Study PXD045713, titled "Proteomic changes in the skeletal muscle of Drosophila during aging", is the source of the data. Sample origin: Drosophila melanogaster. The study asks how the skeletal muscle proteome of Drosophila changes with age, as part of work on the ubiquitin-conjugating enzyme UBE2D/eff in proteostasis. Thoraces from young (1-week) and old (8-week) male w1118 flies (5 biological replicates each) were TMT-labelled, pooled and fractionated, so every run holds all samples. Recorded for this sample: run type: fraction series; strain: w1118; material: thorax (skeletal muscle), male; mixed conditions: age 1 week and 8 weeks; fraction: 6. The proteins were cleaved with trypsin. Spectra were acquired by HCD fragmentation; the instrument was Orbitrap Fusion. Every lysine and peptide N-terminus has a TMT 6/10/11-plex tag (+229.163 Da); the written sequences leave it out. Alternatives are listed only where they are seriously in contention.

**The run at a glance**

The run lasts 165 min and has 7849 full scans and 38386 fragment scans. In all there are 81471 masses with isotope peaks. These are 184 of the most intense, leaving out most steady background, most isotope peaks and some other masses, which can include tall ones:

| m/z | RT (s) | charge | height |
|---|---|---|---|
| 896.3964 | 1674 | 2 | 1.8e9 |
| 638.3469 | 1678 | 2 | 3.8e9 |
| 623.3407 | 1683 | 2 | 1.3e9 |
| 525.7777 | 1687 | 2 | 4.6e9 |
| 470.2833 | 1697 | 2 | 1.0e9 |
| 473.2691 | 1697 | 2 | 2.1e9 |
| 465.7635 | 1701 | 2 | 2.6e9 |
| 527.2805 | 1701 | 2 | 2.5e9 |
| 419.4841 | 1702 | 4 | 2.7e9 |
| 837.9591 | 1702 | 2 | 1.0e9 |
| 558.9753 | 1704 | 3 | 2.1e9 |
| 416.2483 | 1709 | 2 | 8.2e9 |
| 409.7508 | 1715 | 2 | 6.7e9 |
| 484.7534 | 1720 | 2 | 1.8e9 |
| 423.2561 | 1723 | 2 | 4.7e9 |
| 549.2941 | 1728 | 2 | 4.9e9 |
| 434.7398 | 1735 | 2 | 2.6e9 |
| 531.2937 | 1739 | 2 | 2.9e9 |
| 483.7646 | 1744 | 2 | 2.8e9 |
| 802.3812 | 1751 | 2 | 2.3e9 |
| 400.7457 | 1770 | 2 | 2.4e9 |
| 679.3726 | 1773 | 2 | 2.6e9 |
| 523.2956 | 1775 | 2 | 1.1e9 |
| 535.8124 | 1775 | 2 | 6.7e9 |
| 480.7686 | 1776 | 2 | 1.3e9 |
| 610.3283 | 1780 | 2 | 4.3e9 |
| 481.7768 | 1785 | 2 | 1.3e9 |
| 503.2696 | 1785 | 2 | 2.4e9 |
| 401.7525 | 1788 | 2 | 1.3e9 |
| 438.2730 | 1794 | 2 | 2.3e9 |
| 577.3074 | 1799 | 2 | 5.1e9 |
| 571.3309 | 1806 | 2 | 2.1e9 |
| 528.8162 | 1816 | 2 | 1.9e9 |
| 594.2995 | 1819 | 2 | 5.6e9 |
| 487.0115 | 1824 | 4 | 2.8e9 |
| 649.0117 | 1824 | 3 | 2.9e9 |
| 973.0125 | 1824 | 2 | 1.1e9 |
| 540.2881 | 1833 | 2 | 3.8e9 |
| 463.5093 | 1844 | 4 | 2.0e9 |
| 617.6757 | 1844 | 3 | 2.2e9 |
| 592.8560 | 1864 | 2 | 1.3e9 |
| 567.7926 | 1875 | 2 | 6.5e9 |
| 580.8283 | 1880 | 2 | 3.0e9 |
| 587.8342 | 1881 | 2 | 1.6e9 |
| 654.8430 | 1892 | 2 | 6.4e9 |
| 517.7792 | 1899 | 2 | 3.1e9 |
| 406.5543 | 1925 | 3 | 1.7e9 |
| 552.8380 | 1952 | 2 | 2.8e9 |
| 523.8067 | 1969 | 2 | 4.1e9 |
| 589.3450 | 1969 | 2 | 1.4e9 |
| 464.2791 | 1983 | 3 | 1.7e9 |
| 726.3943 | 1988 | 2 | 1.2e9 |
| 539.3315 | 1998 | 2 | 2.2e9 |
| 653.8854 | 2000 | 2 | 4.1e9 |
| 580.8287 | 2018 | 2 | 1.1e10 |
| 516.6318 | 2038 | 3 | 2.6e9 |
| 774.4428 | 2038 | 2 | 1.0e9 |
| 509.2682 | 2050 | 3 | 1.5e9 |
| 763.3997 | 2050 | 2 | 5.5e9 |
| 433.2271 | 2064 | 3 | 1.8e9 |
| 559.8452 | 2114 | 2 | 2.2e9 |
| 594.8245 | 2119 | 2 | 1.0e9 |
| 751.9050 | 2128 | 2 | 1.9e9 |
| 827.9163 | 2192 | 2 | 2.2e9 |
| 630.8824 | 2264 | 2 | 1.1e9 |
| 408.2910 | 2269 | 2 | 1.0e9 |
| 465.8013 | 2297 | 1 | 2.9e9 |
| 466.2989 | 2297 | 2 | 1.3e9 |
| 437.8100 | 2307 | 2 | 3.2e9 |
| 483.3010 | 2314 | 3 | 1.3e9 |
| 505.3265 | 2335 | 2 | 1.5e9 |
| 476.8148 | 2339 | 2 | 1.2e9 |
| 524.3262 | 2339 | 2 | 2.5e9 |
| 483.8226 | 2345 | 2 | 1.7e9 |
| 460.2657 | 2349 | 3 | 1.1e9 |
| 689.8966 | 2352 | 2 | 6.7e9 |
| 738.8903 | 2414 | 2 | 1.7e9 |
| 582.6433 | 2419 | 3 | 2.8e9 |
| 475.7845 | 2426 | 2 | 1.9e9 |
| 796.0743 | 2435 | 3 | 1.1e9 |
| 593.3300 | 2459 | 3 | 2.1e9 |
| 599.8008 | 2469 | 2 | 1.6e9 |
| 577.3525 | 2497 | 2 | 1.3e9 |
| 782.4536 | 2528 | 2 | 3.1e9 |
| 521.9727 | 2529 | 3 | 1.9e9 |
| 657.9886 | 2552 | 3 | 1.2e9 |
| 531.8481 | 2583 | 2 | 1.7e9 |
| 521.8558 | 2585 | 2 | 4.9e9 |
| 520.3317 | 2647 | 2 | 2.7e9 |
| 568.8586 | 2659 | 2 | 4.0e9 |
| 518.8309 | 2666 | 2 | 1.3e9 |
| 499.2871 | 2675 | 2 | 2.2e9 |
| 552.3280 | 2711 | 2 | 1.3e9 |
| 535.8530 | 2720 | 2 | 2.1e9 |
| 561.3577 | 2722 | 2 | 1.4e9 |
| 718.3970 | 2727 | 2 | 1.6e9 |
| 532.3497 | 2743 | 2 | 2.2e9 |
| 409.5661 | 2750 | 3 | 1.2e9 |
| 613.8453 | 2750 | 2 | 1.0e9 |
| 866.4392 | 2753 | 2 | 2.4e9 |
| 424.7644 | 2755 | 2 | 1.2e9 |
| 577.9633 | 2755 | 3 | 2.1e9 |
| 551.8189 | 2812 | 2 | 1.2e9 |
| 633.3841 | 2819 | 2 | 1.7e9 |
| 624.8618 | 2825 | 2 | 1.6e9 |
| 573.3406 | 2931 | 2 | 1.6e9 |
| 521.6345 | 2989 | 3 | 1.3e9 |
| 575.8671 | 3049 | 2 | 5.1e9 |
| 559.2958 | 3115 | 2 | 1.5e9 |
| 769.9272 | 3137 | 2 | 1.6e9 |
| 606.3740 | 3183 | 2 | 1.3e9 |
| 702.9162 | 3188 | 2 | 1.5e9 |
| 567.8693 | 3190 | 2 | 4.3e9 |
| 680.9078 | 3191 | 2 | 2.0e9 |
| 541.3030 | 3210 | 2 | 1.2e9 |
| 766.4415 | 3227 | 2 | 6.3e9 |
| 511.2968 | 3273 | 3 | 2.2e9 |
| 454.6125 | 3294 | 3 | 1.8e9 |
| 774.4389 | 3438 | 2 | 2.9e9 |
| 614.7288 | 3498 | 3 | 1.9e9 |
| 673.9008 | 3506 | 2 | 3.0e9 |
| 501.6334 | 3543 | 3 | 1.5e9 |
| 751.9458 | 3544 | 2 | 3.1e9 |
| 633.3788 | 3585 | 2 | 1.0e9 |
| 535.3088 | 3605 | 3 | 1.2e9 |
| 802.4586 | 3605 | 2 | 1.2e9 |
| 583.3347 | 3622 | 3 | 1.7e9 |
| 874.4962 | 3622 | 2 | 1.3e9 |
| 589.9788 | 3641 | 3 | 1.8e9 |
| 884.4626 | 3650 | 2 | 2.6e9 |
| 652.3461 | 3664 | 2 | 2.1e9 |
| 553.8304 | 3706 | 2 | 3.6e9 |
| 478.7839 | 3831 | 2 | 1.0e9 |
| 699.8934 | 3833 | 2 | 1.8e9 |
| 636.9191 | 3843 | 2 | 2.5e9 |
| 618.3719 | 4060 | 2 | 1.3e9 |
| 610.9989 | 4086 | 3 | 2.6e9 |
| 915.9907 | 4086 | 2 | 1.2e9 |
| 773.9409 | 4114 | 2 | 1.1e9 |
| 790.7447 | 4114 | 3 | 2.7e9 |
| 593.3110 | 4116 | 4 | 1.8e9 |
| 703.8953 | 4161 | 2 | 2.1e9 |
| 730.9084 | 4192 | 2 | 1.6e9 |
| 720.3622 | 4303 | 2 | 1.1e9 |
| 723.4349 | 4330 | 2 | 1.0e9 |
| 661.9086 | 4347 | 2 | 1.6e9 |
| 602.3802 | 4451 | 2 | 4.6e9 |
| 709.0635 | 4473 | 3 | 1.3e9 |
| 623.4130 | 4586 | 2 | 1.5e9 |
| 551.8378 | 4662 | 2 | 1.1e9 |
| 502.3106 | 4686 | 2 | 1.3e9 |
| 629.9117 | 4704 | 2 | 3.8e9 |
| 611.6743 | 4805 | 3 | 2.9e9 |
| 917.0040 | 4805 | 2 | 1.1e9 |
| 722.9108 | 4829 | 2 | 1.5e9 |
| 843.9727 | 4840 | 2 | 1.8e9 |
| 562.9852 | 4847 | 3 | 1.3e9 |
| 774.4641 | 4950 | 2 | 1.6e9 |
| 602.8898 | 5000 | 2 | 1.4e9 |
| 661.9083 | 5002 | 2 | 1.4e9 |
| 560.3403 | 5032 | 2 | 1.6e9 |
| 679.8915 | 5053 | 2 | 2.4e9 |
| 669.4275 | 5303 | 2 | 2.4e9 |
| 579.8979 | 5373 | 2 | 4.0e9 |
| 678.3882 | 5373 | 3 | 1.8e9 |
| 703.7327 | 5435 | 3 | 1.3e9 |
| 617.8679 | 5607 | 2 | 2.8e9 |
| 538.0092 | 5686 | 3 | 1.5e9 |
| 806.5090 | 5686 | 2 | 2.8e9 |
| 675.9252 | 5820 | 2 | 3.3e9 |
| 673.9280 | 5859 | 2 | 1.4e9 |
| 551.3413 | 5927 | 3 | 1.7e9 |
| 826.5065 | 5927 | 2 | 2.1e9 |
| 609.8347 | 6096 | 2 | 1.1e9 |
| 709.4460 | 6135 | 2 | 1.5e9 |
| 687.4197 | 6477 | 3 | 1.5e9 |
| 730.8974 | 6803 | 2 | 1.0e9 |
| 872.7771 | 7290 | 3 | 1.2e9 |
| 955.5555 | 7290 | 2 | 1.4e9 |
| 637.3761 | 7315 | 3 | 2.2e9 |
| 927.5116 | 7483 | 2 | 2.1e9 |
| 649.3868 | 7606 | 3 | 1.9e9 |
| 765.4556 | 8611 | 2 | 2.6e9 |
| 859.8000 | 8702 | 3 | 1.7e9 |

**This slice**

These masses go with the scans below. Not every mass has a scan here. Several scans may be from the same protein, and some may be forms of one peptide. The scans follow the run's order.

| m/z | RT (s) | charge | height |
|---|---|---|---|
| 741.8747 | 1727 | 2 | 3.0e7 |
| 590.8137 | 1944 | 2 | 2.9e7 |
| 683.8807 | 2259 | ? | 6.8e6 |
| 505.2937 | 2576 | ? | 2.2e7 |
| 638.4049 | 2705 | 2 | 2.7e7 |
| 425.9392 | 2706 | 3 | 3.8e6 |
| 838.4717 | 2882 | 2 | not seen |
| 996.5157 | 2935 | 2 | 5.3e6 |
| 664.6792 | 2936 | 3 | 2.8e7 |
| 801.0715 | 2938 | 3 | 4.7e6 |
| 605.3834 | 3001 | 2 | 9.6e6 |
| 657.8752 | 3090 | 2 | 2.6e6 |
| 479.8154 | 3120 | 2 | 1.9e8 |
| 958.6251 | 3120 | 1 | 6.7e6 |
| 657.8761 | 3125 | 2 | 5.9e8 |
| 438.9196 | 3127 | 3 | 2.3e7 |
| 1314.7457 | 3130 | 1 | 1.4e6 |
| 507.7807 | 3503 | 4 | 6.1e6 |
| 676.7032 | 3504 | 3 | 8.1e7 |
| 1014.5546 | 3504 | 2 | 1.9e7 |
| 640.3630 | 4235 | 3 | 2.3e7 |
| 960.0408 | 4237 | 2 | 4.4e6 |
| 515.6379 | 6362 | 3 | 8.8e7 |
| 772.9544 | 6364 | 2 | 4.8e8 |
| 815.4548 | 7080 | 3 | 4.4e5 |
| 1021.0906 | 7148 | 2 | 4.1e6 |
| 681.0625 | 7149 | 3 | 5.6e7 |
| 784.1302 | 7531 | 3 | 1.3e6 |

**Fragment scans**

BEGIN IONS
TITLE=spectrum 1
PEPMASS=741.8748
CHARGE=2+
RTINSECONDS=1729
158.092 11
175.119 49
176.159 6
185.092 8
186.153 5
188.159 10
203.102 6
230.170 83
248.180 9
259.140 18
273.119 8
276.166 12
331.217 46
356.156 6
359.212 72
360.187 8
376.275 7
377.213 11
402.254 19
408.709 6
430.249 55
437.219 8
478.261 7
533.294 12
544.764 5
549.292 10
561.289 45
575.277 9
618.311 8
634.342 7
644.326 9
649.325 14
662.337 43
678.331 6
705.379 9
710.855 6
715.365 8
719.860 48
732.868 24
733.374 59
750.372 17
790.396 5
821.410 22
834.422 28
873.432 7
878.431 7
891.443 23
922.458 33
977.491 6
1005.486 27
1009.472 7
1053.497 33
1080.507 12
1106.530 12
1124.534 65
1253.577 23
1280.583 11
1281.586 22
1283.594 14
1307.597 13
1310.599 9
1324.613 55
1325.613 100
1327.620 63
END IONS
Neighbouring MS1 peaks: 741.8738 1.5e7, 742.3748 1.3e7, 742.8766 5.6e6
Explained peaks: y1 = 175.119; y2 = 276.166; y3 = 377.213; y4 = 478.261; y6 = 649.325; y7 = 750.372; y8 = 821.410; y9 = 922.458; y10 = 1053.497; y11 = 1124.534; b1 = 359.212; b2 = 430.249; b3 = 561.289; b4 = 662.337; b5 = 733.374; b6 = 834.422; b7 = 891.443; b8 = 1005.486; b9 = 1106.530; y1-NH3 = 158.092; y2-NH3 = 259.140; y3-NH3 = 360.187; y5-NH3 = 575.277; b4-H2O = 644.326; b5-H2O = 715.365; b7-H2O = 873.432; a1 = 331.217; a2 = 402.254; a3 = 533.294; a4 = 634.342; a5 = 705.379; a8 = 977.491; parent-H2O++ = 732.868; TT-H2O internal = 185.092; TT internal = 203.102; TGN internal = 273.119; cleaved tag = 230.170
Proposed sequence: EAMTATGNTTTR - 99%
Source protein: Uncharacterized protein, isoform G (Dmel\CG12065, A0A6H2EDG9)

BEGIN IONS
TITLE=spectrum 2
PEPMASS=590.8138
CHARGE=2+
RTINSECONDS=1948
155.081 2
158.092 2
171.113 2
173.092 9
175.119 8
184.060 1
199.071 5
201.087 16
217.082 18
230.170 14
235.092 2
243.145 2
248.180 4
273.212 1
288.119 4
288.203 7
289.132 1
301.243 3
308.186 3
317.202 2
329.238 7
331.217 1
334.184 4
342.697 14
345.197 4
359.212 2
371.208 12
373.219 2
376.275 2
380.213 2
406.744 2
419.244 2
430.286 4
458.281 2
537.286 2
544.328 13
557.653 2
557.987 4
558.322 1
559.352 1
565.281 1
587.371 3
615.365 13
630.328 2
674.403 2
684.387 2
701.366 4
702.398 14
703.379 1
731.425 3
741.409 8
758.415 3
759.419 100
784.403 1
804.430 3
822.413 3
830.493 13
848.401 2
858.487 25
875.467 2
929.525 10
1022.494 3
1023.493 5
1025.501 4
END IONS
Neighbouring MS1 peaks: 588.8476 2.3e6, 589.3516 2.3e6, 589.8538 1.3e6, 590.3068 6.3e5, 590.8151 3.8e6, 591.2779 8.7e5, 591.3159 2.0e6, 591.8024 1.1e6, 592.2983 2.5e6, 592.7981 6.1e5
Explained peaks: y1 = 175.119; y8 = 822.413; b1 = 359.212; b5 = 703.379; b6 = 804.430; b7 = 875.467; y1-NH3 = 158.092; y2-NH3 = 289.132; a1 = 331.217; cleaved tag = 230.170
Proposed sequence: ESSGITAMR - 75%
Source protein: Actin-related protein 2/3 complex subunit (Arpc1, O97182), if the peptide is right

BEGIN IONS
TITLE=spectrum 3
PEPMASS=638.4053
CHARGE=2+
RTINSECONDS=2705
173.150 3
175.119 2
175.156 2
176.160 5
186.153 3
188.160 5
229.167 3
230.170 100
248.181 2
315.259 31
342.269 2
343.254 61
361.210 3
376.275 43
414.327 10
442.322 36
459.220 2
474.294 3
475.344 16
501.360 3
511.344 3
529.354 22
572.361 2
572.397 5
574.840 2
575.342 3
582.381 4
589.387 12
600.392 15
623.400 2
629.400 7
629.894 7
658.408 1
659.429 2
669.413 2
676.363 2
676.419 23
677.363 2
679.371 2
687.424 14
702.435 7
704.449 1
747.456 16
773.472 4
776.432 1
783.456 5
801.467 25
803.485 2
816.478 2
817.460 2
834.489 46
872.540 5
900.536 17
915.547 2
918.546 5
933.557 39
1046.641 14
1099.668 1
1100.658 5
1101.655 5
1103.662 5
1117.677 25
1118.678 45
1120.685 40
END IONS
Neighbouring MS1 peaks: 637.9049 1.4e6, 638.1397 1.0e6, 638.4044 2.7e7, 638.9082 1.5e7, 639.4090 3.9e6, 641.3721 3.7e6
Explained peaks: y1 = 376.275; y2 = 475.344; y3 = 589.387; y4 = 676.419; y5 = 747.456; y6 = 834.489; y7 = 933.557; b1 = 343.254; b2 = 442.322; b3 = 529.354; b4 = 600.392; b5 = 687.424; b6 = 801.467; b7 = 900.536; y3-NH3 = 572.361; y4-H2O = 658.408; y6-H2O = 816.478; y6-NH3 = 817.460; y7-H2O = 915.547; b3-H2O = 511.344; b4-H2O = 582.381; b5-H2O = 669.413; b6-H2O = 783.456; a1 = 315.259; a2 = 414.327; a3 = 501.360; a4 = 572.397; a5 = 659.429; a6 = 773.472; a7 = 872.540; parent-H2O++ = 629.400; parent-NH3++ = 629.894; cleaved tag = 230.170
Proposed sequence: LVSASNVK - 99%
Source protein: LD05679p (Lipt1, Q8SX78)

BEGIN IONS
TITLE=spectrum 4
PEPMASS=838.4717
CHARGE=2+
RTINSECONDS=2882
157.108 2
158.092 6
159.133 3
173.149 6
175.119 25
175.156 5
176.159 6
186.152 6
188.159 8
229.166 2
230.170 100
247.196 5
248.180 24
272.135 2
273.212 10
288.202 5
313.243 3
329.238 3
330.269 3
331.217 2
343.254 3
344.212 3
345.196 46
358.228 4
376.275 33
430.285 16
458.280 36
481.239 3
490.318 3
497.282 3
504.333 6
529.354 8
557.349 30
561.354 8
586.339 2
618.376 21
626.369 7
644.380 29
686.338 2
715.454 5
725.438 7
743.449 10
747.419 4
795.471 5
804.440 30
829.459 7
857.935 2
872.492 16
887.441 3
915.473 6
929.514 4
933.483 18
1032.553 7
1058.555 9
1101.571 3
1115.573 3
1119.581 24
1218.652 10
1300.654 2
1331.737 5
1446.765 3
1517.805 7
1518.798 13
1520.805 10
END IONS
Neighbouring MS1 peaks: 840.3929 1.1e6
Explained peaks: y1 = 376.275; y2 = 504.333; y3 = 561.354; y4 = 618.376; y5 = 747.419; y6 = 804.440; y7 = 933.483; y8 = 1032.553; y9 = 1119.581; y10 = 1218.652; y11 = 1331.737; b1 = 345.196; b2 = 458.280; b3 = 557.349; b4 = 644.380; b5 = 743.449; b6 = 872.492; b7 = 929.514; b8 = 1058.555; b9 = 1115.573; b11 = 1300.654; y7-H2O = 915.473; y9-H2O = 1101.571; b4-H2O = 626.369; b5-H2O = 725.438; a2 = 430.285; a3 = 529.354; a5 = 715.454; parent-H2O++ = 829.459; cleaved tag = 230.170
Proposed sequence: DLVSVEGEGGQK - 90%
Source protein: Synaptotagmin 1, isoform H (Syt1, X2J979)

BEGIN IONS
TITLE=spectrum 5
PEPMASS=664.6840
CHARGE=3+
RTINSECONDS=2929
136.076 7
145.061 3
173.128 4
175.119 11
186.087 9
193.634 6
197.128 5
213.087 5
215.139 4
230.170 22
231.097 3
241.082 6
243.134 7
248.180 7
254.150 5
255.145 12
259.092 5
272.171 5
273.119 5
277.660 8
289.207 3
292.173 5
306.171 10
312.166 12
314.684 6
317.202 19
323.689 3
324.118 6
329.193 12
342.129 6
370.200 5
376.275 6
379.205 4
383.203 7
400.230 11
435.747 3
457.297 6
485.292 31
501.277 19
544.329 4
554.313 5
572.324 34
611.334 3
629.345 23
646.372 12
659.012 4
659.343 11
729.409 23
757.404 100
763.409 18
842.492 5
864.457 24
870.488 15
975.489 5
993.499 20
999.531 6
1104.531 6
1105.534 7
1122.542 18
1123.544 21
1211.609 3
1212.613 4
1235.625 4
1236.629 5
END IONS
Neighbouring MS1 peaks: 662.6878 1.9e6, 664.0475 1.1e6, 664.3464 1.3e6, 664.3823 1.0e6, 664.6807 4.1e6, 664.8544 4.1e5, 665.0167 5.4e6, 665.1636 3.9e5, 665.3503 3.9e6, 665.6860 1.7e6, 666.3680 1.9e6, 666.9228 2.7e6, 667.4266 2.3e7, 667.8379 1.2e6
Explained peaks: y1 = 175.119; y2 = 272.171; y3 = 329.193; y4 = 400.230; y5 = 501.277; y7 = 763.409; y8 = 864.457; y9 = 993.499; y10 = 1122.542; y11 = 1235.625; b1 = 317.202; b3 = 485.292; b4 = 572.324; b5 = 629.345; b6 = 757.404; b7 = 870.488; b8 = 999.531; y2-NH3 = 255.145; y3-NH3 = 312.166; y4-NH3 = 383.203; y9-H2O = 975.489; y10-H2O = 1104.531; b4-H2O = 554.313; b5-H2O = 611.334; b10-H2O = 1211.609; a1 = 289.207; a3 = 457.297; a4 = 544.329; a6 = 729.409; a7 = 842.492; SG internal = 145.061; GQ internal = 186.087; ET-H2O internal = 213.087; IE-CO internal = 215.139; ET internal = 231.097; EE-H2O internal = 241.082; IE internal = 243.134; EE internal = 259.092; SGQ internal = 273.119; immonium Y = 136.076; cleaved tag = 230.170; y10-H2O isotope = 1105.534; y10 isotope = 1123.544; b10-H2O isotope = 1212.613; y11 isotope = 1236.629
Proposed sequence: SPASGQIEETVYTAGPR - 90%
Source protein: Cuticular protein 73D, isoform B (Cpr73D, Q9VVC3)

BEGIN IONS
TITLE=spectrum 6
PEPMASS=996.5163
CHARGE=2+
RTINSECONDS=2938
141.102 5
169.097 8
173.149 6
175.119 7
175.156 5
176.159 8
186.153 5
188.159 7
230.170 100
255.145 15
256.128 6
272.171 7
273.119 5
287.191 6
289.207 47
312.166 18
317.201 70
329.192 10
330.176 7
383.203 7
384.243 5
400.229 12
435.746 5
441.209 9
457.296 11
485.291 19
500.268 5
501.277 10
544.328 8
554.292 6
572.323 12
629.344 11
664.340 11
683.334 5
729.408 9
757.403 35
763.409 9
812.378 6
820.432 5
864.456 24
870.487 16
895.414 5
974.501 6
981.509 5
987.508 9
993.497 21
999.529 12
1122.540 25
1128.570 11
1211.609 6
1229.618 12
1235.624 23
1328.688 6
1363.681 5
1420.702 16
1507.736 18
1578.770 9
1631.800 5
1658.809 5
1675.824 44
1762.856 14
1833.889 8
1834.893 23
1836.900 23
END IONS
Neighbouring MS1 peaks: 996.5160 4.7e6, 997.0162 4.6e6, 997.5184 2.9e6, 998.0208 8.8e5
The same neutral mass as scan 5, in a different charge state and at about the same time. Recurring here: scan 5's y3, y4, y5, y7, y8, y9, y10 and y11.
Explained peaks: y1 = 175.119; y2 = 272.171; y3 = 329.192; y4 = 400.229; y5 = 501.277; y6 = 664.340; y7 = 763.409; y8 = 864.456; y9 = 993.497; y10 = 1122.540; y11 = 1235.624; y12 = 1363.681; y13 = 1420.702; y14 = 1507.736; y15 = 1578.770; y16 = 1675.824; b1 = 317.201; b3 = 485.291; b4 = 572.323; b5 = 629.344; b6 = 757.403; b7 = 870.487; b8 = 999.529; b9 = 1128.570; b10 = 1229.618; b11 = 1328.688; y2-NH3 = 255.145; y3-NH3 = 312.166; y4-NH3 = 383.203; y16-NH3 = 1658.809; b8-H2O = 981.509; b10-H2O = 1211.609; a1 = 289.207; a3 = 457.296; a4 = 544.328; a6 = 729.408; parent-H2O++ = 987.508; PA-CO internal = 141.102; PA internal = 169.097; PAS internal = 256.128; SGQ internal = 273.119; PASGQ internal = 441.209; PASGQI internal = 554.292; cleaved tag = 230.170
Proposed sequence: SPASGQIEETVYTAGPR - 99%
Source protein: Cuticular protein 73D, isoform B (Cpr73D, Q9VVC3)

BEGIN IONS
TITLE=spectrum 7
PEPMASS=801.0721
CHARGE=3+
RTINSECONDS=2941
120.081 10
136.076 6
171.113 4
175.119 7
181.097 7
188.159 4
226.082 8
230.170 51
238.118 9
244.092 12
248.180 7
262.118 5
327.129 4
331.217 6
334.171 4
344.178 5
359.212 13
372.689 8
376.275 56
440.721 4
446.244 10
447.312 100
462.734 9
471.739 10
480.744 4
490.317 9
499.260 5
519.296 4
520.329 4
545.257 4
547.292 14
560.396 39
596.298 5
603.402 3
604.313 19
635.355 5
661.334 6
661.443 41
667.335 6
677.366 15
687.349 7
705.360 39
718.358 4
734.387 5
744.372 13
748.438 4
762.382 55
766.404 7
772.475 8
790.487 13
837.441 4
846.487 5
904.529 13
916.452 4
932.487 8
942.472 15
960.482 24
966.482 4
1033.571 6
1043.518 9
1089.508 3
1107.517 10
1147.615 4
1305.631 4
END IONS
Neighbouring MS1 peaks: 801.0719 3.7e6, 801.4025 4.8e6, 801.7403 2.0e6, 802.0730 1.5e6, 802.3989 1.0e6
Explained peaks: y1 = 376.275; y2 = 447.312; y3 = 560.396; y4 = 661.443; y5 = 790.487; y6 = 904.529; y7 = 1033.571; y8 = 1147.615; b1 = 359.212; b2 = 446.244; b3 = 547.292; b4 = 604.313; b5 = 705.360; b6 = 762.382; b8 = 960.482; b9 = 1107.517; y5-H2O = 772.475; b5-H2O = 687.349; b6-H2O = 744.372; b8-H2O = 942.472; b9-CH4SO = 1043.518; b9-H2O = 1089.508; a1 = 331.217; a3 = 519.296; a5 = 677.366; a6 = 734.387; a8 = 932.487; NE-H2O internal = 226.082; NE internal = 244.092; FN internal = 262.118; ETI internal = 344.178; immonium F = 120.081; cleaved tag = 230.170
Proposed sequence: ESTGTGPTM(ox)FNENETIAK - 99%
Source protein: Vacuolar protein sorting-associated protein 26 (Vps26, Q9W552)

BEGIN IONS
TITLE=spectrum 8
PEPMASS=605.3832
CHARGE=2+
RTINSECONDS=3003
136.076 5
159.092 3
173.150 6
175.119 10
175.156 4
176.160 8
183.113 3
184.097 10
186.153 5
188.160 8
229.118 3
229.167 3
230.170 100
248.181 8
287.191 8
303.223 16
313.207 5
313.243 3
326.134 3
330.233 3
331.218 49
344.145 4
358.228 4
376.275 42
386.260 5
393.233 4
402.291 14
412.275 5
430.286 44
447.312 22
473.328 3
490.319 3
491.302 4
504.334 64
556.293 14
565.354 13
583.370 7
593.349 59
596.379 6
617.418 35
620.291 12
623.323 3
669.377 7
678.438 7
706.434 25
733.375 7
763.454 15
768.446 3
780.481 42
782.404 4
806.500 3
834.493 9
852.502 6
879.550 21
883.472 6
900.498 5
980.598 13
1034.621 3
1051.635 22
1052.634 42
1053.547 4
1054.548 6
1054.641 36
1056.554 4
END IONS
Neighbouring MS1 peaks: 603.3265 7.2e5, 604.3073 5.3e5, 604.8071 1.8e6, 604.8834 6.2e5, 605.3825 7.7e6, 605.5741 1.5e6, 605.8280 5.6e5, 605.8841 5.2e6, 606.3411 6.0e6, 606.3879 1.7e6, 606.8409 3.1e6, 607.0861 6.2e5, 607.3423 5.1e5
Explained peaks: y1 = 376.275; y2 = 447.312; y3 = 504.334; y4 = 617.418; y5 = 780.481; y6 = 879.550; b1 = 331.218; b2 = 430.286; b3 = 593.349; b4 = 706.434; b5 = 763.454; b6 = 834.493; b2-H2O = 412.275; a1 = 303.223; a2 = 402.291; a3 = 565.354; a4 = 678.438; a6 = 806.500; parent-H2O++ = 596.379; immonium Y = 136.076; cleaved tag = 230.170
Proposed sequence: TVYIGAK - 99%
Source protein: phosphoinositide 5-phosphatase (Synj, Q5U0V7)

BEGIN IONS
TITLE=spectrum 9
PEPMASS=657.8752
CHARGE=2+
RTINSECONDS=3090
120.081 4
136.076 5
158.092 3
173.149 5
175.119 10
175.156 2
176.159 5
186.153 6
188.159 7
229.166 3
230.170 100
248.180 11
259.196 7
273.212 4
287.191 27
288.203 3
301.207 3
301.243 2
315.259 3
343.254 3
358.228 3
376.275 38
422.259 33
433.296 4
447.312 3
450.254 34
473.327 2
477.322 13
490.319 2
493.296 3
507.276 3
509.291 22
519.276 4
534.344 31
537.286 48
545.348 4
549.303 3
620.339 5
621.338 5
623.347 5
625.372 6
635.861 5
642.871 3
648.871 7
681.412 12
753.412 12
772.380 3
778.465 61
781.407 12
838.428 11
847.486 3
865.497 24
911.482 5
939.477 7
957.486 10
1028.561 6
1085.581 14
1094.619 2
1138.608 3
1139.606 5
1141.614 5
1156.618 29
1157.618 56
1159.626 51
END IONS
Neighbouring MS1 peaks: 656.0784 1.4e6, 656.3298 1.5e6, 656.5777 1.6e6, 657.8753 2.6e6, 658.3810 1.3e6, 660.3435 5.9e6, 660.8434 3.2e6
Explained peaks: y1 = 376.275; y2 = 477.322; y3 = 534.344; y4 = 681.412; y5 = 778.465; y6 = 865.497; y7 = 1028.561; b1 = 287.191; b2 = 450.254; b3 = 537.286; b5 = 781.407; b6 = 838.428; b7 = 939.477; y6-H2O = 847.486; b3-H2O = 519.276; a1 = 259.196; a2 = 422.259; a3 = 509.291; a5 = 753.412; a7 = 911.482; parent-H2O++ = 648.871; immonium F = 120.081; immonium Y = 136.076; cleaved tag = 230.170
Proposed sequence: GYSPFGTK - 99%
Source protein: Probable NADH dehydrogenase [ubiquinone] iron-sulfur protein 7, mitochondrial (ND-20, Q9VXK7)

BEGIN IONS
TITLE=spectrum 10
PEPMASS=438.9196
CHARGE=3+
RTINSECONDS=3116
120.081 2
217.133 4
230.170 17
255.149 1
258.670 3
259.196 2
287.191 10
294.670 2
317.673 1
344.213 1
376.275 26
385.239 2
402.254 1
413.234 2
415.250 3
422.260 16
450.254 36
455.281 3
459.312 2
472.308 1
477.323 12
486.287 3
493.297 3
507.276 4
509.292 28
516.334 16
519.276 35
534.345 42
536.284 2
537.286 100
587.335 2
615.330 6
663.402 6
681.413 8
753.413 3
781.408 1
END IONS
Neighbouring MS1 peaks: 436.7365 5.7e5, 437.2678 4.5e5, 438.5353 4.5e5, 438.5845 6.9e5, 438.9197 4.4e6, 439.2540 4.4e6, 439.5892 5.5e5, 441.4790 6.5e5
Same neutral mass as scan 9, at another charge and at about the same time. The peaks in common include scan 9's b1, b2, b3, b5, y1, y2, y3 and y4.
Explained peaks: y1 = 376.275; y2 = 477.323; y3 = 534.345; y4 = 681.413; b1 = 287.191; b2 = 450.254; b3 = 537.286; b5 = 781.408; y2-H2O = 459.312; y3-H2O = 516.334; y3-H2O++ = 258.670; y4-H2O = 663.402; b3-H2O = 519.276; a1 = 259.196; a2 = 422.260; a3 = 509.292; a5 = 753.413; immonium F = 120.081; cleaved tag = 230.170
Proposed sequence: GYSPFGTK - 99%
Source protein: Probable NADH dehydrogenase [ubiquinone] iron-sulfur protein 7, mitochondrial (ND-20, Q9VXK7)

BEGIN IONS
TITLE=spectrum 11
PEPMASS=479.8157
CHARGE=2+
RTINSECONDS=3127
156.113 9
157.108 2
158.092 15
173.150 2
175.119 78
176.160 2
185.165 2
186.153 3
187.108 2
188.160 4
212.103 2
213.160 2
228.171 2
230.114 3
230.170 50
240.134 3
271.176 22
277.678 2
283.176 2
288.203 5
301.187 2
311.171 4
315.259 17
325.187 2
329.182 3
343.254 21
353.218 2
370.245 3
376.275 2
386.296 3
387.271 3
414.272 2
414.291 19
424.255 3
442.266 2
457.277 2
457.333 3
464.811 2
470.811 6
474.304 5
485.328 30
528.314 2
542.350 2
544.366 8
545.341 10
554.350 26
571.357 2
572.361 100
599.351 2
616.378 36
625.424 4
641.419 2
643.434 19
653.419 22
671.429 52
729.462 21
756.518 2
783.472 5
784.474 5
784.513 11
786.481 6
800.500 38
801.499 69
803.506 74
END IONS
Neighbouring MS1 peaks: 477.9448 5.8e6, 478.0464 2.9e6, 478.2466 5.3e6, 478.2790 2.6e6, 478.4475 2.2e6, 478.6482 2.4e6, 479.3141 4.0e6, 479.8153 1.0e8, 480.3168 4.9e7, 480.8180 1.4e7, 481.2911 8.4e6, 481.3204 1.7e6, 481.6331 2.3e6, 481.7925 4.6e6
Explained peaks: y1 = 175.119; y2 = 288.203; y3 = 387.271; y4 = 474.304; y5 = 545.341; y6 = 616.378; b1 = 343.254; b2 = 414.291; b3 = 485.328; b4 = 572.361; b5 = 671.429; b6 = 784.513; y1-H2O = 157.108; y1-NH3 = 158.092; y2-NH3 = 271.176; y3-NH3 = 370.245; y4-NH3 = 457.277; y5-NH3 = 528.314; y6-NH3 = 599.351; b4-H2O = 554.350; b5-H2O = 653.419; a1 = 315.259; a2 = 386.296; a3 = 457.333; a4 = 544.366; a5 = 643.434; a6 = 756.518; parent-H2O++ = 470.811; VL-CO internal = 185.165; SV internal = 187.108; AAS-H2O internal = 212.103; VL internal = 213.160; AAS internal = 230.114; AASV internal = 329.182; cleaved tag = 230.170
Proposed sequence: LAASVLR - 99%
Source protein: Large ribosomal subunit protein eL19 (RpL19, P36241)

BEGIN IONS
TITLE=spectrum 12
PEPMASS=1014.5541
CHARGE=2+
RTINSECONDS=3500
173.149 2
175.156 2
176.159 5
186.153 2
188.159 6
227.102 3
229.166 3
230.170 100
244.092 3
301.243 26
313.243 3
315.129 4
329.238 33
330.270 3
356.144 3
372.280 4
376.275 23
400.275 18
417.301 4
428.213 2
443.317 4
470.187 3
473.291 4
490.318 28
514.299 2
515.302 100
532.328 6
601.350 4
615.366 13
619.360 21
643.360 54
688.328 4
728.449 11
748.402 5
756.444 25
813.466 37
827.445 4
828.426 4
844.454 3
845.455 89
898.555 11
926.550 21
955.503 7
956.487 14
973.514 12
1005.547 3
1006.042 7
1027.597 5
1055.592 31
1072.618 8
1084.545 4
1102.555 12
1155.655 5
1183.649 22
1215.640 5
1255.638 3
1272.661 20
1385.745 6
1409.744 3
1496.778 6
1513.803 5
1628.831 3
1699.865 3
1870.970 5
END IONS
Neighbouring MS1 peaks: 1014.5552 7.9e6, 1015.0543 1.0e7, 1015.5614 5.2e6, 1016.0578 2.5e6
Explained peaks: y1 = 376.275; y2 = 490.318; y3 = 619.360; y4 = 748.402; y5 = 845.455; y6 = 973.514; y7 = 1102.555; y8 = 1215.640; y9 = 1272.661; y10 = 1385.745; y11 = 1513.803; y12 = 1628.831; y13 = 1699.865; b1 = 329.238; b2 = 400.275; b3 = 515.302; b4 = 643.360; b5 = 756.444; b6 = 813.466; b7 = 926.550; b8 = 1055.592; b9 = 1183.649; b11 = 1409.744; y2-NH3 = 473.291; y3-H2O = 601.350; y5-H2O = 827.445; y5-NH3 = 828.426; y6-H2O = 955.503; y6-NH3 = 956.487; y7-H2O = 1084.545; y9-NH3 = 1255.638; y11-NH3 = 1496.778; a1 = 301.243; a2 = 372.280; a4 = 615.366; a5 = 728.449; a7 = 898.555; a8 = 1027.597; a9 = 1155.655; parent-H2O++ = 1005.547; parent-NH3++ = 1006.042; PE internal = 227.102; DQ internal = 244.092; ADQ internal = 315.129; PEE internal = 356.144; ADQL internal = 428.213; PEEN internal = 470.187; cleaved tag = 230.170
Proposed sequence: VADQLGLEQPEENK - 99%
Source protein: LD43650p (Mtch, Q9V3Y4)

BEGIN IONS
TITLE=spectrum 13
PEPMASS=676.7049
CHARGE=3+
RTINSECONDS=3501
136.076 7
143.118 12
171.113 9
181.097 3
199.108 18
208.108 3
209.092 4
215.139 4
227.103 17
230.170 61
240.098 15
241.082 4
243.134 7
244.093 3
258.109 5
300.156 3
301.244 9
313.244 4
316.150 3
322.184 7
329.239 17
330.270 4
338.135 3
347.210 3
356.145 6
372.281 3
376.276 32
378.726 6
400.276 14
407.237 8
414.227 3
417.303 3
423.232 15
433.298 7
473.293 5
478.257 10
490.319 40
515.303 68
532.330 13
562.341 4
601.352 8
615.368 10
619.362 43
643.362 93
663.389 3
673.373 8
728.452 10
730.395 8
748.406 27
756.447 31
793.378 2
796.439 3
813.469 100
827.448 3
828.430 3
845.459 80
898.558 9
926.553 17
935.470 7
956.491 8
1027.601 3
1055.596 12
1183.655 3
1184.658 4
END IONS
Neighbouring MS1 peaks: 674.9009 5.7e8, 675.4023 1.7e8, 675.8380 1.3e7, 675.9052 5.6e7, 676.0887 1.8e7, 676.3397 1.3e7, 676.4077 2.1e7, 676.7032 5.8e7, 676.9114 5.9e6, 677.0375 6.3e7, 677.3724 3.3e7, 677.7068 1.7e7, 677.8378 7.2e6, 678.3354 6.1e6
The same neutral mass as scan 12, at another charge and at about the same time. Shared peaks include scan 12's b7, b8, b9, y1, y2, y3, y4 and y5.
Explained peaks: y1 = 376.276; y2 = 490.319; y3 = 619.362; y4 = 748.406; y5 = 845.459; y5++ = 423.232; b1 = 329.239; b2 = 400.276; b3 = 515.303; b4 = 643.362; b5 = 756.447; b6 = 813.469; b7 = 926.553; b8 = 1055.596; b9 = 1183.655; y2-NH3 = 473.293; y3-H2O = 601.352; y4-H2O = 730.395; y5-H2O = 827.448; y5-NH3 = 828.430; y5-H2O++ = 414.227; y6-NH3 = 956.491; y6-H2O++ = 478.257; b6-NH3 = 796.439; a1 = 301.244; a2 = 372.281; a4 = 615.368; a5 = 728.452; a7 = 898.558; a8 = 1027.601; LG-CO internal = 143.118; LG internal = 171.113; PE-CO internal = 199.108; PE-H2O internal = 209.092; LE-CO internal = 215.139; PE internal = 227.103; EQ-H2O internal = 240.098; LE internal = 243.134; DQ internal = 244.093; EQ internal = 258.109; GLE internal = 300.156; PEE-H2O internal = 338.135; PEE internal = 356.145; cleaved tag = 230.170; b9 isotope = 1184.658
Proposed sequence: VADQLGLEQPEENK - 99%
Source protein: LD43650p (Mtch, Q9V3Y4)

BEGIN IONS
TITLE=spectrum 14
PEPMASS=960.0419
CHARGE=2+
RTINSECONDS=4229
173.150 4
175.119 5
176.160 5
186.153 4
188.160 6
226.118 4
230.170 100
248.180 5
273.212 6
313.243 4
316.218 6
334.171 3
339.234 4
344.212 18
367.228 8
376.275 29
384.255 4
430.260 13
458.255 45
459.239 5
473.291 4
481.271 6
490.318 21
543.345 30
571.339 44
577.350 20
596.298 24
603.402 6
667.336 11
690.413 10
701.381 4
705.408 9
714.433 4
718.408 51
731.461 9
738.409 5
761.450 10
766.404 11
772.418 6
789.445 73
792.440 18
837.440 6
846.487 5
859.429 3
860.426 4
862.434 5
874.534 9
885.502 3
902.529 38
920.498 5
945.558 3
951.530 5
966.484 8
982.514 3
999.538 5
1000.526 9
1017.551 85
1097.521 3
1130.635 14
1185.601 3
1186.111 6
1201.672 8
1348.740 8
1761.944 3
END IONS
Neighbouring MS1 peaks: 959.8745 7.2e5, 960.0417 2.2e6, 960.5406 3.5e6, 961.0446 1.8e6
Explained peaks: y1 = 376.275; y2 = 490.318; y3 = 577.350; y4 = 705.408; y5 = 792.440; y6 = 920.498; y7 = 1017.551; y8 = 1130.635; y9 = 1201.672; y10 = 1348.740; b1 = 344.212; b2 = 458.255; b3 = 571.339; b4 = 718.408; b5 = 789.445; b6 = 902.529; y2-NH3 = 473.291; y7-H2O = 999.538; y7-NH3 = 1000.526; b4-NH3 = 701.381; b5-NH3 = 772.418; b6-NH3 = 885.502; a1 = 316.218; a2 = 430.260; a3 = 543.345; a4 = 690.413; a5 = 761.450; a6 = 874.534; parent-NH3++ = 951.530; PQ internal = 226.118; cleaved tag = 230.170
Proposed sequence: NNIFALPQSQSNK - 99%
Source protein: Uncharacterized protein, isoform B (Dmel\CG4829, Q7KUX2)

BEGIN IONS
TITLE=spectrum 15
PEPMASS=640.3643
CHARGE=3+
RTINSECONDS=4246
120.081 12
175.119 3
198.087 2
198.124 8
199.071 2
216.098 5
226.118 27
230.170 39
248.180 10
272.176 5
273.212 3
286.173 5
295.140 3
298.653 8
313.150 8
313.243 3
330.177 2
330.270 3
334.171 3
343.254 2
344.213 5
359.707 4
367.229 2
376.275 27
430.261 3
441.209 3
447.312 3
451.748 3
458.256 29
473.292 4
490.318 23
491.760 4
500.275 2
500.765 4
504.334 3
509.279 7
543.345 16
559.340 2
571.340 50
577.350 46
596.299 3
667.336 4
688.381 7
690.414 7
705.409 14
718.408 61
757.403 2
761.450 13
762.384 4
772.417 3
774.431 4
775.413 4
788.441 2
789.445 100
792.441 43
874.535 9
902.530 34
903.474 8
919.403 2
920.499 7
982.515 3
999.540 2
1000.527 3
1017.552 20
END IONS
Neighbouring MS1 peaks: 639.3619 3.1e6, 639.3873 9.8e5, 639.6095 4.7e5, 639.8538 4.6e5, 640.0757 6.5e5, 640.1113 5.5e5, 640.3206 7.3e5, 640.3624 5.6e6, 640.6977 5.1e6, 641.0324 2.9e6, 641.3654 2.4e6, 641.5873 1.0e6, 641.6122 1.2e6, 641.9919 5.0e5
The same neutral mass as scan 14, at another charge and at about the same time. Shared peaks include that scan's b6, y1, y2, y3, y4, y5, y6 and y7.
Explained peaks: y1 = 376.275; y2 = 490.318; y3 = 577.350; y4 = 705.409; y5 = 792.441; y6 = 920.499; y7 = 1017.552; y7++ = 509.279; y12++ = 788.441; b1 = 344.213; b2 = 458.256; b3 = 571.340; b4 = 718.408; b5 = 789.445; b6 = 902.530; y2-NH3 = 473.292; y3-H2O = 559.340; y4-NH3 = 688.381; y5-H2O = 774.431; y5-NH3 = 775.413; y6-NH3 = 903.474; y6-H2O++ = 451.748; y7-H2O = 999.540; y7-NH3 = 1000.527; y7-H2O++ = 500.275; y7-NH3++ = 500.765; b5-NH3 = 772.417; a2 = 430.261; a3 = 543.345; a4 = 690.414; a5 = 761.450; a6 = 874.535; QS-H2O internal = 198.087; PQ-CO internal = 198.124; QS internal = 216.098; PQ internal = 226.118; PQS-H2O internal = 295.140; PQS internal = 313.150; PQSQ internal = 441.209; immonium F = 120.081; cleaved tag = 230.170
Proposed sequence: NNIFALPQSQSNK - 99%
Source protein: Uncharacterized protein, isoform B (Dmel\CG4829, Q7KUX2)

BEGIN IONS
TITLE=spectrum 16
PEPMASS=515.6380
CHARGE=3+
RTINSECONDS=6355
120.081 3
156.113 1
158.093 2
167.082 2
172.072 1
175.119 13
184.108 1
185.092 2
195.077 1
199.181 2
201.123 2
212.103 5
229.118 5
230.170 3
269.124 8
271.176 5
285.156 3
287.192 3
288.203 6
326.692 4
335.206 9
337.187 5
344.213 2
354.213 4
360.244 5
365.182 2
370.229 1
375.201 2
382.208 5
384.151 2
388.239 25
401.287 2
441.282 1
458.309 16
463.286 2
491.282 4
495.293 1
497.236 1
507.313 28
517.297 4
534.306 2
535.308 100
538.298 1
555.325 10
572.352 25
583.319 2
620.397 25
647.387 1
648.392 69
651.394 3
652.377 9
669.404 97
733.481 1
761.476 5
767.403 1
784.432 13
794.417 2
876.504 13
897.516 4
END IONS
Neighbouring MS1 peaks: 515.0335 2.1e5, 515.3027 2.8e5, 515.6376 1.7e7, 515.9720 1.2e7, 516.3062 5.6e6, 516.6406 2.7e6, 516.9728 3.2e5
Explained peaks: y1 = 175.119; y2 = 288.203; y3 = 401.287; y4 = 458.309; y5 = 572.352; y6 = 669.404; y6++ = 335.206; y7 = 784.432; y8 = 897.516; b1 = 287.192; b2 = 388.239; b3 = 535.308; b4 = 648.392; b5 = 761.476; b6 = 876.504; y1-NH3 = 158.093; y2-NH3 = 271.176; y4-NH3 = 441.282; y5-NH3 = 555.325; y6-NH3 = 652.377; y6-NH3++ = 326.692; y7-NH3 = 767.403; b2-H2O = 370.229; b3-H2O = 517.297; a2 = 360.244; a3 = 507.313; a4 = 620.397; a5 = 733.481; NG internal = 172.072; PN-CO internal = 184.108; ID-CO internal = 201.123; PN internal = 212.103; ID internal = 229.118; PNG internal = 269.124; NGI internal = 285.156; PNGI internal = 382.208; DPNG internal = 384.151; PNGIL internal = 495.293; immonium F = 120.081; cleaved tag = 230.170
Proposed sequence: GTFIIDPNGILR - 99%
Source protein: Thioredoxin-dependent peroxide reductase, mitochondrial (Prx3, Q9VEJ0)

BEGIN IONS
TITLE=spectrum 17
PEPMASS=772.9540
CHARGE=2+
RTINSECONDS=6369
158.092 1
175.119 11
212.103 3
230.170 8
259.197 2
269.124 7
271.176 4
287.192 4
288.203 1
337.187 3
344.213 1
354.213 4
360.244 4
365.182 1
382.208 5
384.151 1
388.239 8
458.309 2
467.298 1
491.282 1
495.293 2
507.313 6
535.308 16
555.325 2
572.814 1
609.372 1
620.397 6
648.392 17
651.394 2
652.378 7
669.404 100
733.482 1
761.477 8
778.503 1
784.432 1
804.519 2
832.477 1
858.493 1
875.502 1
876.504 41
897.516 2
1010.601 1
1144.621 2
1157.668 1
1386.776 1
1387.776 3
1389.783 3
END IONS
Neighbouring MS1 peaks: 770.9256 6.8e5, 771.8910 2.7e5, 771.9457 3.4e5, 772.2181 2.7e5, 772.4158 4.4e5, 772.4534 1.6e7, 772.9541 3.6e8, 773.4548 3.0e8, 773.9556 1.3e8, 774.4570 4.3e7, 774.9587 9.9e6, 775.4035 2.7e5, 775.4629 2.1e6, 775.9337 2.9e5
The same neutral mass as scan 16, in a different charge state and at about the same time. The peaks in common include scan 16's b5, b6, y1, y2, y4, y6, y7 and y8.
Explained peaks: y1 = 175.119; y2 = 288.203; y4 = 458.309; y6 = 669.404; y7 = 784.432; y8 = 897.516; y9 = 1010.601; y10 = 1157.668; b1 = 287.192; b2 = 388.239; b3 = 535.308; b4 = 648.392; b5 = 761.477; b6 = 876.504; b9 = 1144.621; y1-NH3 = 158.092; y2-NH3 = 271.176; y5-NH3 = 555.325; y6-NH3 = 652.378; b6-H2O = 858.493; a1 = 259.197; a2 = 360.244; a3 = 507.313; a4 = 620.397; a5 = 733.482; PN internal = 212.103; PNG internal = 269.124; PNGI internal = 382.208; DPNG internal = 384.151; PNGIL internal = 495.293; cleaved tag = 230.170
Proposed sequence: GTFIIDPNGILR - 99%
Source protein: Thioredoxin-dependent peroxide reductase, mitochondrial (Prx3, Q9VEJ0)

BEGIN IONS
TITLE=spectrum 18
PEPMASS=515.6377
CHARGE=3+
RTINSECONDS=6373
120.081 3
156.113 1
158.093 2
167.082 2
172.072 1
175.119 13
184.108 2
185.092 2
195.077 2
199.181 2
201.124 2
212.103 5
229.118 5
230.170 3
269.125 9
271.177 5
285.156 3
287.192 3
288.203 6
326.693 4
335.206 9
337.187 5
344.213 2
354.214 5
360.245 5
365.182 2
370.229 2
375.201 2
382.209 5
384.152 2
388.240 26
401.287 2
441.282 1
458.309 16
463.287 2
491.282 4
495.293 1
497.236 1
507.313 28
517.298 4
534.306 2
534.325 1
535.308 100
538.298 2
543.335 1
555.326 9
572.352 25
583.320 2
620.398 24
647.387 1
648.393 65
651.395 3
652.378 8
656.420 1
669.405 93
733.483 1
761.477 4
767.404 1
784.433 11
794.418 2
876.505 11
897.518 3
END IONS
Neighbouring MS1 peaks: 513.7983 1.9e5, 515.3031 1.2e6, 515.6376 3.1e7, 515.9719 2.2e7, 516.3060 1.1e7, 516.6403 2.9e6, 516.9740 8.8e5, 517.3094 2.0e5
Same precursor as scan 16 and at about the same time. Recurring here: scan 16's y2, y3, y4, y5, y6, y6++, y7 and y8.
Explained peaks: y1 = 175.119; y2 = 288.203; y3 = 401.287; y4 = 458.309; y5 = 572.352; y6 = 669.405; y6++ = 335.206; y7 = 784.433; y8 = 897.518; b1 = 287.192; b2 = 388.240; b3 = 535.308; b4 = 648.393; b5 = 761.477; b6 = 876.505; y1-NH3 = 158.093; y2-NH3 = 271.177; y4-NH3 = 441.282; y5-NH3 = 555.326; y6-NH3 = 652.378; y6-NH3++ = 326.693; y7-NH3 = 767.404; b2-H2O = 370.229; b3-H2O = 517.298; a2 = 360.245; a3 = 507.313; a4 = 620.398; a5 = 733.483; NG internal = 172.072; PN-CO internal = 184.108; ID-CO internal = 201.124; PN internal = 212.103; ID internal = 229.118; PNG internal = 269.125; NGI internal = 285.156; PNGI internal = 382.209; DPNG internal = 384.152; PNGIL internal = 495.293; immonium F = 120.081; cleaved tag = 230.170
Proposed sequence: GTFIIDPNGILR - 99%
Source protein: Thioredoxin-dependent peroxide reductase, mitochondrial (Prx3, Q9VEJ0)

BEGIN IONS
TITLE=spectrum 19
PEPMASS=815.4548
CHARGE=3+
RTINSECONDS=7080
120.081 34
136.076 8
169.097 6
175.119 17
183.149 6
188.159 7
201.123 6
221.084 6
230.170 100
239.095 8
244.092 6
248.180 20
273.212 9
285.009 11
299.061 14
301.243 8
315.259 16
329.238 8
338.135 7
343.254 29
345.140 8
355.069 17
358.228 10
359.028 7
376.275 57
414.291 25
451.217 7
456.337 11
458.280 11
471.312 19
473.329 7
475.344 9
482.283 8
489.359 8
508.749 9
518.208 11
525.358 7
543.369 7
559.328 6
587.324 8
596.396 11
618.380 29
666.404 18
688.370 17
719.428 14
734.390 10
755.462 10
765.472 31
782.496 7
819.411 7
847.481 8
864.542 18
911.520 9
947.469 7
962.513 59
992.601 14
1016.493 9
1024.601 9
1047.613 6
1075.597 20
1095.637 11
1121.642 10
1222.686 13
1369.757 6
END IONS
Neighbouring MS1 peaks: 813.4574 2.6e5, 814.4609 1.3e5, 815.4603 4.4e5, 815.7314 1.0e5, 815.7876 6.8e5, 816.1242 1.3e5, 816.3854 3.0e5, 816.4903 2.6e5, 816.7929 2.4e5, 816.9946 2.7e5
Explained peaks: y1 = 175.119; y4 = 482.283; y6 = 666.404; y7 = 765.472; y8 = 864.542; y9 = 992.601; y10 = 1121.642; y12 = 1369.757; b1 = 358.228; b2 = 471.312; b3 = 618.380; b4 = 719.428; b5 = 847.481; b6 = 962.513; b7 = 1075.597; TQD internal = 345.140; immonium F = 120.081; cleaved tag = 230.170
Proposed sequence: QLFTQDLFTEQVVALHAVR - 99%
Source protein: Integrator complex subunit 2 (IntS2, Q9VX31)

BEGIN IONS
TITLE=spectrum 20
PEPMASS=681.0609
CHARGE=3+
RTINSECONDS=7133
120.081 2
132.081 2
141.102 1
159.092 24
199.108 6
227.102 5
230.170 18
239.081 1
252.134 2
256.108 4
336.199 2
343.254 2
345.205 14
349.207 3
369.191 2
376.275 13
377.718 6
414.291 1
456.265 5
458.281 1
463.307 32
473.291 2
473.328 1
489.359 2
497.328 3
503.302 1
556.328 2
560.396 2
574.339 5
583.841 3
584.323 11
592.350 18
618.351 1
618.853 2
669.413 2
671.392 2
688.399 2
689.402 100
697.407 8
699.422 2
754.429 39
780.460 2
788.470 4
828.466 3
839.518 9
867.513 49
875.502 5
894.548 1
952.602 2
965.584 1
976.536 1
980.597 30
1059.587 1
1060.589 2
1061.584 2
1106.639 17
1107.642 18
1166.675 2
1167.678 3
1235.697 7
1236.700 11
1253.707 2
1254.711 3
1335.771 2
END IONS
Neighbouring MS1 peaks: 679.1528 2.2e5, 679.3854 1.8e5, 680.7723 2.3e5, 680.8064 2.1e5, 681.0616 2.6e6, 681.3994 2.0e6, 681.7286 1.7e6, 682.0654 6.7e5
Explained peaks: y1 = 376.275; y2 = 463.307; y3 = 592.350; y4 = 689.402; y4++ = 345.205; y5 = 788.470; y6 = 875.502; y7 = 1061.584; b2 = 456.265; b3 = 584.323; b4 = 697.407; b5 = 754.429; b6 = 867.513; b7 = 980.597; b8 = 1166.675; b9 = 1253.707; y3-H2O = 574.339; y4-H2O = 671.392; y4-H2O++ = 336.199; b9-H2O = 1235.697; a3 = 556.328; a4 = 669.413; a6 = 839.518; a7 = 952.602; PE-CO internal = 199.108; PE internal = 227.102; immonium W = 159.092; cleaved tag = 230.170; b9-H2O isotope = 1236.700; b9 isotope = 1254.711
Proposed sequence: PEQLGLLWSVPESK - 99%
Source protein: IP18102p (CG17041, A2RVI0)

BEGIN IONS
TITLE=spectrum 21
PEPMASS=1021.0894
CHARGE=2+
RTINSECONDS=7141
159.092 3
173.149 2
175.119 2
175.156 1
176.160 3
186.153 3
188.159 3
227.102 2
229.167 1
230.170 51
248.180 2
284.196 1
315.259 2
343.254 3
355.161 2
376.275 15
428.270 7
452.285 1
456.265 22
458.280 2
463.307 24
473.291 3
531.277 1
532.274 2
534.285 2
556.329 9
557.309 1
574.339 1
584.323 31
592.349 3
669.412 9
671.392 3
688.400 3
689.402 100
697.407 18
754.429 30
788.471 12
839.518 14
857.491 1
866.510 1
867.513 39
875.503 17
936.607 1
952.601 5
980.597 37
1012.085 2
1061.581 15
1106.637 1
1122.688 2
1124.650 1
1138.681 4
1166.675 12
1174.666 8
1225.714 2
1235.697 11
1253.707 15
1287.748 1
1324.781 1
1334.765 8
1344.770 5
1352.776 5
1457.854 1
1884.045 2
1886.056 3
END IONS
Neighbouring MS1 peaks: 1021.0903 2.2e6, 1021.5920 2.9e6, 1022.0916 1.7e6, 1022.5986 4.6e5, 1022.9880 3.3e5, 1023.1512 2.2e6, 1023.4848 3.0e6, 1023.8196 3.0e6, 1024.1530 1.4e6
The same neutral mass as scan 20, in a different charge state and at about the same time. Recurring here: that scan's b9, y1, y2, y3, y4, y5, y6 and y7.
Explained peaks: y1 = 376.275; y2 = 463.307; y3 = 592.349; y4 = 689.402; y5 = 788.471; y6 = 875.503; y7 = 1061.581; y8 = 1174.666; y9 = 1287.748; y10 = 1344.770; y11 = 1457.854; b2 = 456.265; b3 = 584.323; b4 = 697.407; b5 = 754.429; b6 = 867.513; b7 = 980.597; b8 = 1166.675; b9 = 1253.707; b10 = 1352.776; y3-H2O = 574.339; y4-H2O = 671.392; y6-H2O = 857.491; b9-H2O = 1235.697; b10-H2O = 1334.765; a2 = 428.270; a3 = 556.329; a4 = 669.412; a6 = 839.518; a7 = 952.601; a8 = 1138.681; a9 = 1225.714; a10 = 1324.781; parent-H2O++ = 1012.085; PE internal = 227.102; LGL internal = 284.196; immonium W = 159.092; cleaved tag = 230.170
Proposed sequence: PEQLGLLWSVPESK - 99%
Source protein: IP18102p (CG17041, A2RVI0)

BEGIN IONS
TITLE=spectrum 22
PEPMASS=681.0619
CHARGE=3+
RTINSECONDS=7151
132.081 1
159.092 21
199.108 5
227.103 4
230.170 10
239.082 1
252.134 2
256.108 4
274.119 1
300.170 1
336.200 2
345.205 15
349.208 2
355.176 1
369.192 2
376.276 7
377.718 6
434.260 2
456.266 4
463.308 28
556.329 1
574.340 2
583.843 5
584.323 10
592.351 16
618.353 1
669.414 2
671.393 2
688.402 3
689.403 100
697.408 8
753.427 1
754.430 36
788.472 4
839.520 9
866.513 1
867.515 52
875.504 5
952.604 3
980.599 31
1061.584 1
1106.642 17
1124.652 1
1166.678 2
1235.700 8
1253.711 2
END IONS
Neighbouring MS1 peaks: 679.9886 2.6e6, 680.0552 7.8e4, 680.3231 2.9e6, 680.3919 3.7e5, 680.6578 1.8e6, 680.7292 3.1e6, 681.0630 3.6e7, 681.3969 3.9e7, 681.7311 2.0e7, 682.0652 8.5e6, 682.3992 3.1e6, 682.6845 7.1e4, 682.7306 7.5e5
Same neutral mass as scan 21, at another charge and at about the same time. Recurring here: scan 21's b9, y1, y2, y3, y4, y5, y6 and y7.
Explained peaks: y1 = 376.276; y2 = 463.308; y3 = 592.351; y4 = 689.403; y4++ = 345.205; y5 = 788.472; y6 = 875.504; y7 = 1061.584; b2 = 456.266; b3 = 584.323; b4 = 697.408; b5 = 754.430; b6 = 867.515; b7 = 980.599; b8 = 1166.678; b9 = 1253.711; y3-H2O = 574.340; y4-H2O = 671.393; y4-H2O++ = 336.200; b9-H2O = 1235.700; a3 = 556.329; a4 = 669.414; a6 = 839.520; a7 = 952.604; PE-CO internal = 199.108; PE internal = 227.103; WS-H2O internal = 256.108; WS internal = 274.119; LW internal = 300.170; immonium W = 159.092; cleaved tag = 230.170
Proposed sequence: PEQLGLLWSVPESK - 99%
Source protein: IP18102p (CG17041, A2RVI0)

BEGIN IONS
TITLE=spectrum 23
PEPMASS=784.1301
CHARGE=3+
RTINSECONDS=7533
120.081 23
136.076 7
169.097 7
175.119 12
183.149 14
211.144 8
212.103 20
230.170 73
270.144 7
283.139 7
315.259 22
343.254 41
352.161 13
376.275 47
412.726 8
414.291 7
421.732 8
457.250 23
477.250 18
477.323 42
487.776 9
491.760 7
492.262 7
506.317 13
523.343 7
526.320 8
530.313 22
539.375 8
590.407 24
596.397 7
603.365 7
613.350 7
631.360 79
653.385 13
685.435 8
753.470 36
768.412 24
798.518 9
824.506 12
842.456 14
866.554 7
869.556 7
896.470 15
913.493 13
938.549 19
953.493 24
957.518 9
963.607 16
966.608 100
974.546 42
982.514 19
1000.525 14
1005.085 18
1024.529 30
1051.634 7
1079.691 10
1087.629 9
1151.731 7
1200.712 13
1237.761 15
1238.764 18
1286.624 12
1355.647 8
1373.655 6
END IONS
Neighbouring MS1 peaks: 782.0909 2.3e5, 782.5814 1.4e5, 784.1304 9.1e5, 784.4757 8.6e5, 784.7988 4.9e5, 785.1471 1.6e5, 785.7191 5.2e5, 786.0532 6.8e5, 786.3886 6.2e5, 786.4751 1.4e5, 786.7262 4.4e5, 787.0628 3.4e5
Explained peaks: y1 = 175.119; y6 = 685.435; y7 = 798.518; y8 = 869.556; y9 = 966.608; y10 = 1079.691; y12 = 1237.761; b3 = 530.313; b4 = 631.360; b6 = 842.456; b7 = 913.493; b8 = 1000.525; b4-H2O = 613.350; b7-NH3 = 896.470; b8-H2O = 982.514; a4 = 603.365; PNA internal = 283.139; cleaved tag = 230.170; y12 isotope = 1238.764
Proposed sequence: ATQTPNASISALPALNLALVR - 99%
Source protein: Probable NADH dehydrogenase [ubiquinone] iron-sulfur protein 7, mitochondrial (ND-20, Q9VXK7)

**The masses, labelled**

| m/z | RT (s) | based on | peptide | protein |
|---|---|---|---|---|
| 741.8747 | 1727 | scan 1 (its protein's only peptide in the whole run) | EAMTATGNTTTR | Uncharacterized protein, isoform G (A0A6H2EDG9) (rests on one peptide) |
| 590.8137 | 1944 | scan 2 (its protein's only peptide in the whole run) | ESSGITAMR (uncertain) | Arpc1, if the peptide is right (rests on one peptide) |
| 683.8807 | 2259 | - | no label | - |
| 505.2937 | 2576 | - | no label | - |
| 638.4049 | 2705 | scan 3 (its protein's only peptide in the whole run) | LVSASNVK | Lipt1 (rests on one peptide) |
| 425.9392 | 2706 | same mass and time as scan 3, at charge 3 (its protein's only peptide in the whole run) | LVSASNVK | Lipt1 (rests on one peptide) |
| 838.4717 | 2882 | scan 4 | DLVSVEGEGGQK | Syt1 |
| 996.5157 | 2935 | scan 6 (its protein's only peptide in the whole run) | SPASGQIEETVYTAGPR | Cpr73D (rests on one peptide) |
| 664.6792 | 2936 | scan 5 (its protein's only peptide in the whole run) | SPASGQIEETVYTAGPR | Cpr73D (rests on one peptide) |
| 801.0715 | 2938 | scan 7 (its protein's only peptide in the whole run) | ESTGTGPTM(ox)FNENETIAK | Vps26 (rests on one peptide) |
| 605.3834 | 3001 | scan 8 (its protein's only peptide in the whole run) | TVYIGAK | Synj (rests on one peptide) |
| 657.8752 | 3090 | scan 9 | GYSPFGTK | ND-20 |
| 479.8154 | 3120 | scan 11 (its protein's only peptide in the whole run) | LAASVLR | RpL19 (rests on one peptide) |
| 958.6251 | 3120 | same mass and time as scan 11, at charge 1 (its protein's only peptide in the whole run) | LAASVLR | RpL19 (rests on one peptide) |
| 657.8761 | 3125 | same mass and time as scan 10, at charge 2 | GYSPFGTK | ND-20 |
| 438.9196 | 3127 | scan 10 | GYSPFGTK | ND-20 |
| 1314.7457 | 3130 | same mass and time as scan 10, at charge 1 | GYSPFGTK | ND-20 |
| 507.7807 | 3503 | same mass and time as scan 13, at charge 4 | VADQLGLEQPEENK | Mtch |
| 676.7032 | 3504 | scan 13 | VADQLGLEQPEENK | Mtch |
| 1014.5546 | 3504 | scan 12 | VADQLGLEQPEENK | Mtch |
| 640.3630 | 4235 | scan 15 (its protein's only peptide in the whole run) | NNIFALPQSQSNK | Uncharacterized protein, isoform B (Q7KUX2) (rests on one peptide) |
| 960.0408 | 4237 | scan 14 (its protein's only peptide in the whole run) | NNIFALPQSQSNK | Uncharacterized protein, isoform B (Q7KUX2) (rests on one peptide) |
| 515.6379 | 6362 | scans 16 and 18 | GTFIIDPNGILR | Prx3 |
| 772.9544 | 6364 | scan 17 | GTFIIDPNGILR | Prx3 |
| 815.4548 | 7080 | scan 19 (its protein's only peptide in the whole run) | QLFTQDLFTEQVVALHAVR | IntS2 (rests on one peptide) |
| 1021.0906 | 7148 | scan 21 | PEQLGLLWSVPESK | IP18102p (A2RVI0) |
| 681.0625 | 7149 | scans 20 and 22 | PEQLGLLWSVPESK | IP18102p (A2RVI0) |
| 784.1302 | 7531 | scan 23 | ATQTPNASISALPALNLALVR | ND-20 |

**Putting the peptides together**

- Scans 9, 10 and 23: 2 peptides of Probable NADH dehydrogenase [ubiquinone] iron-sulfur protein 7, mitochondrial (ND-20, Q9VXK7). These scans cover residues 18-38 and 56-63 of its 221 residues.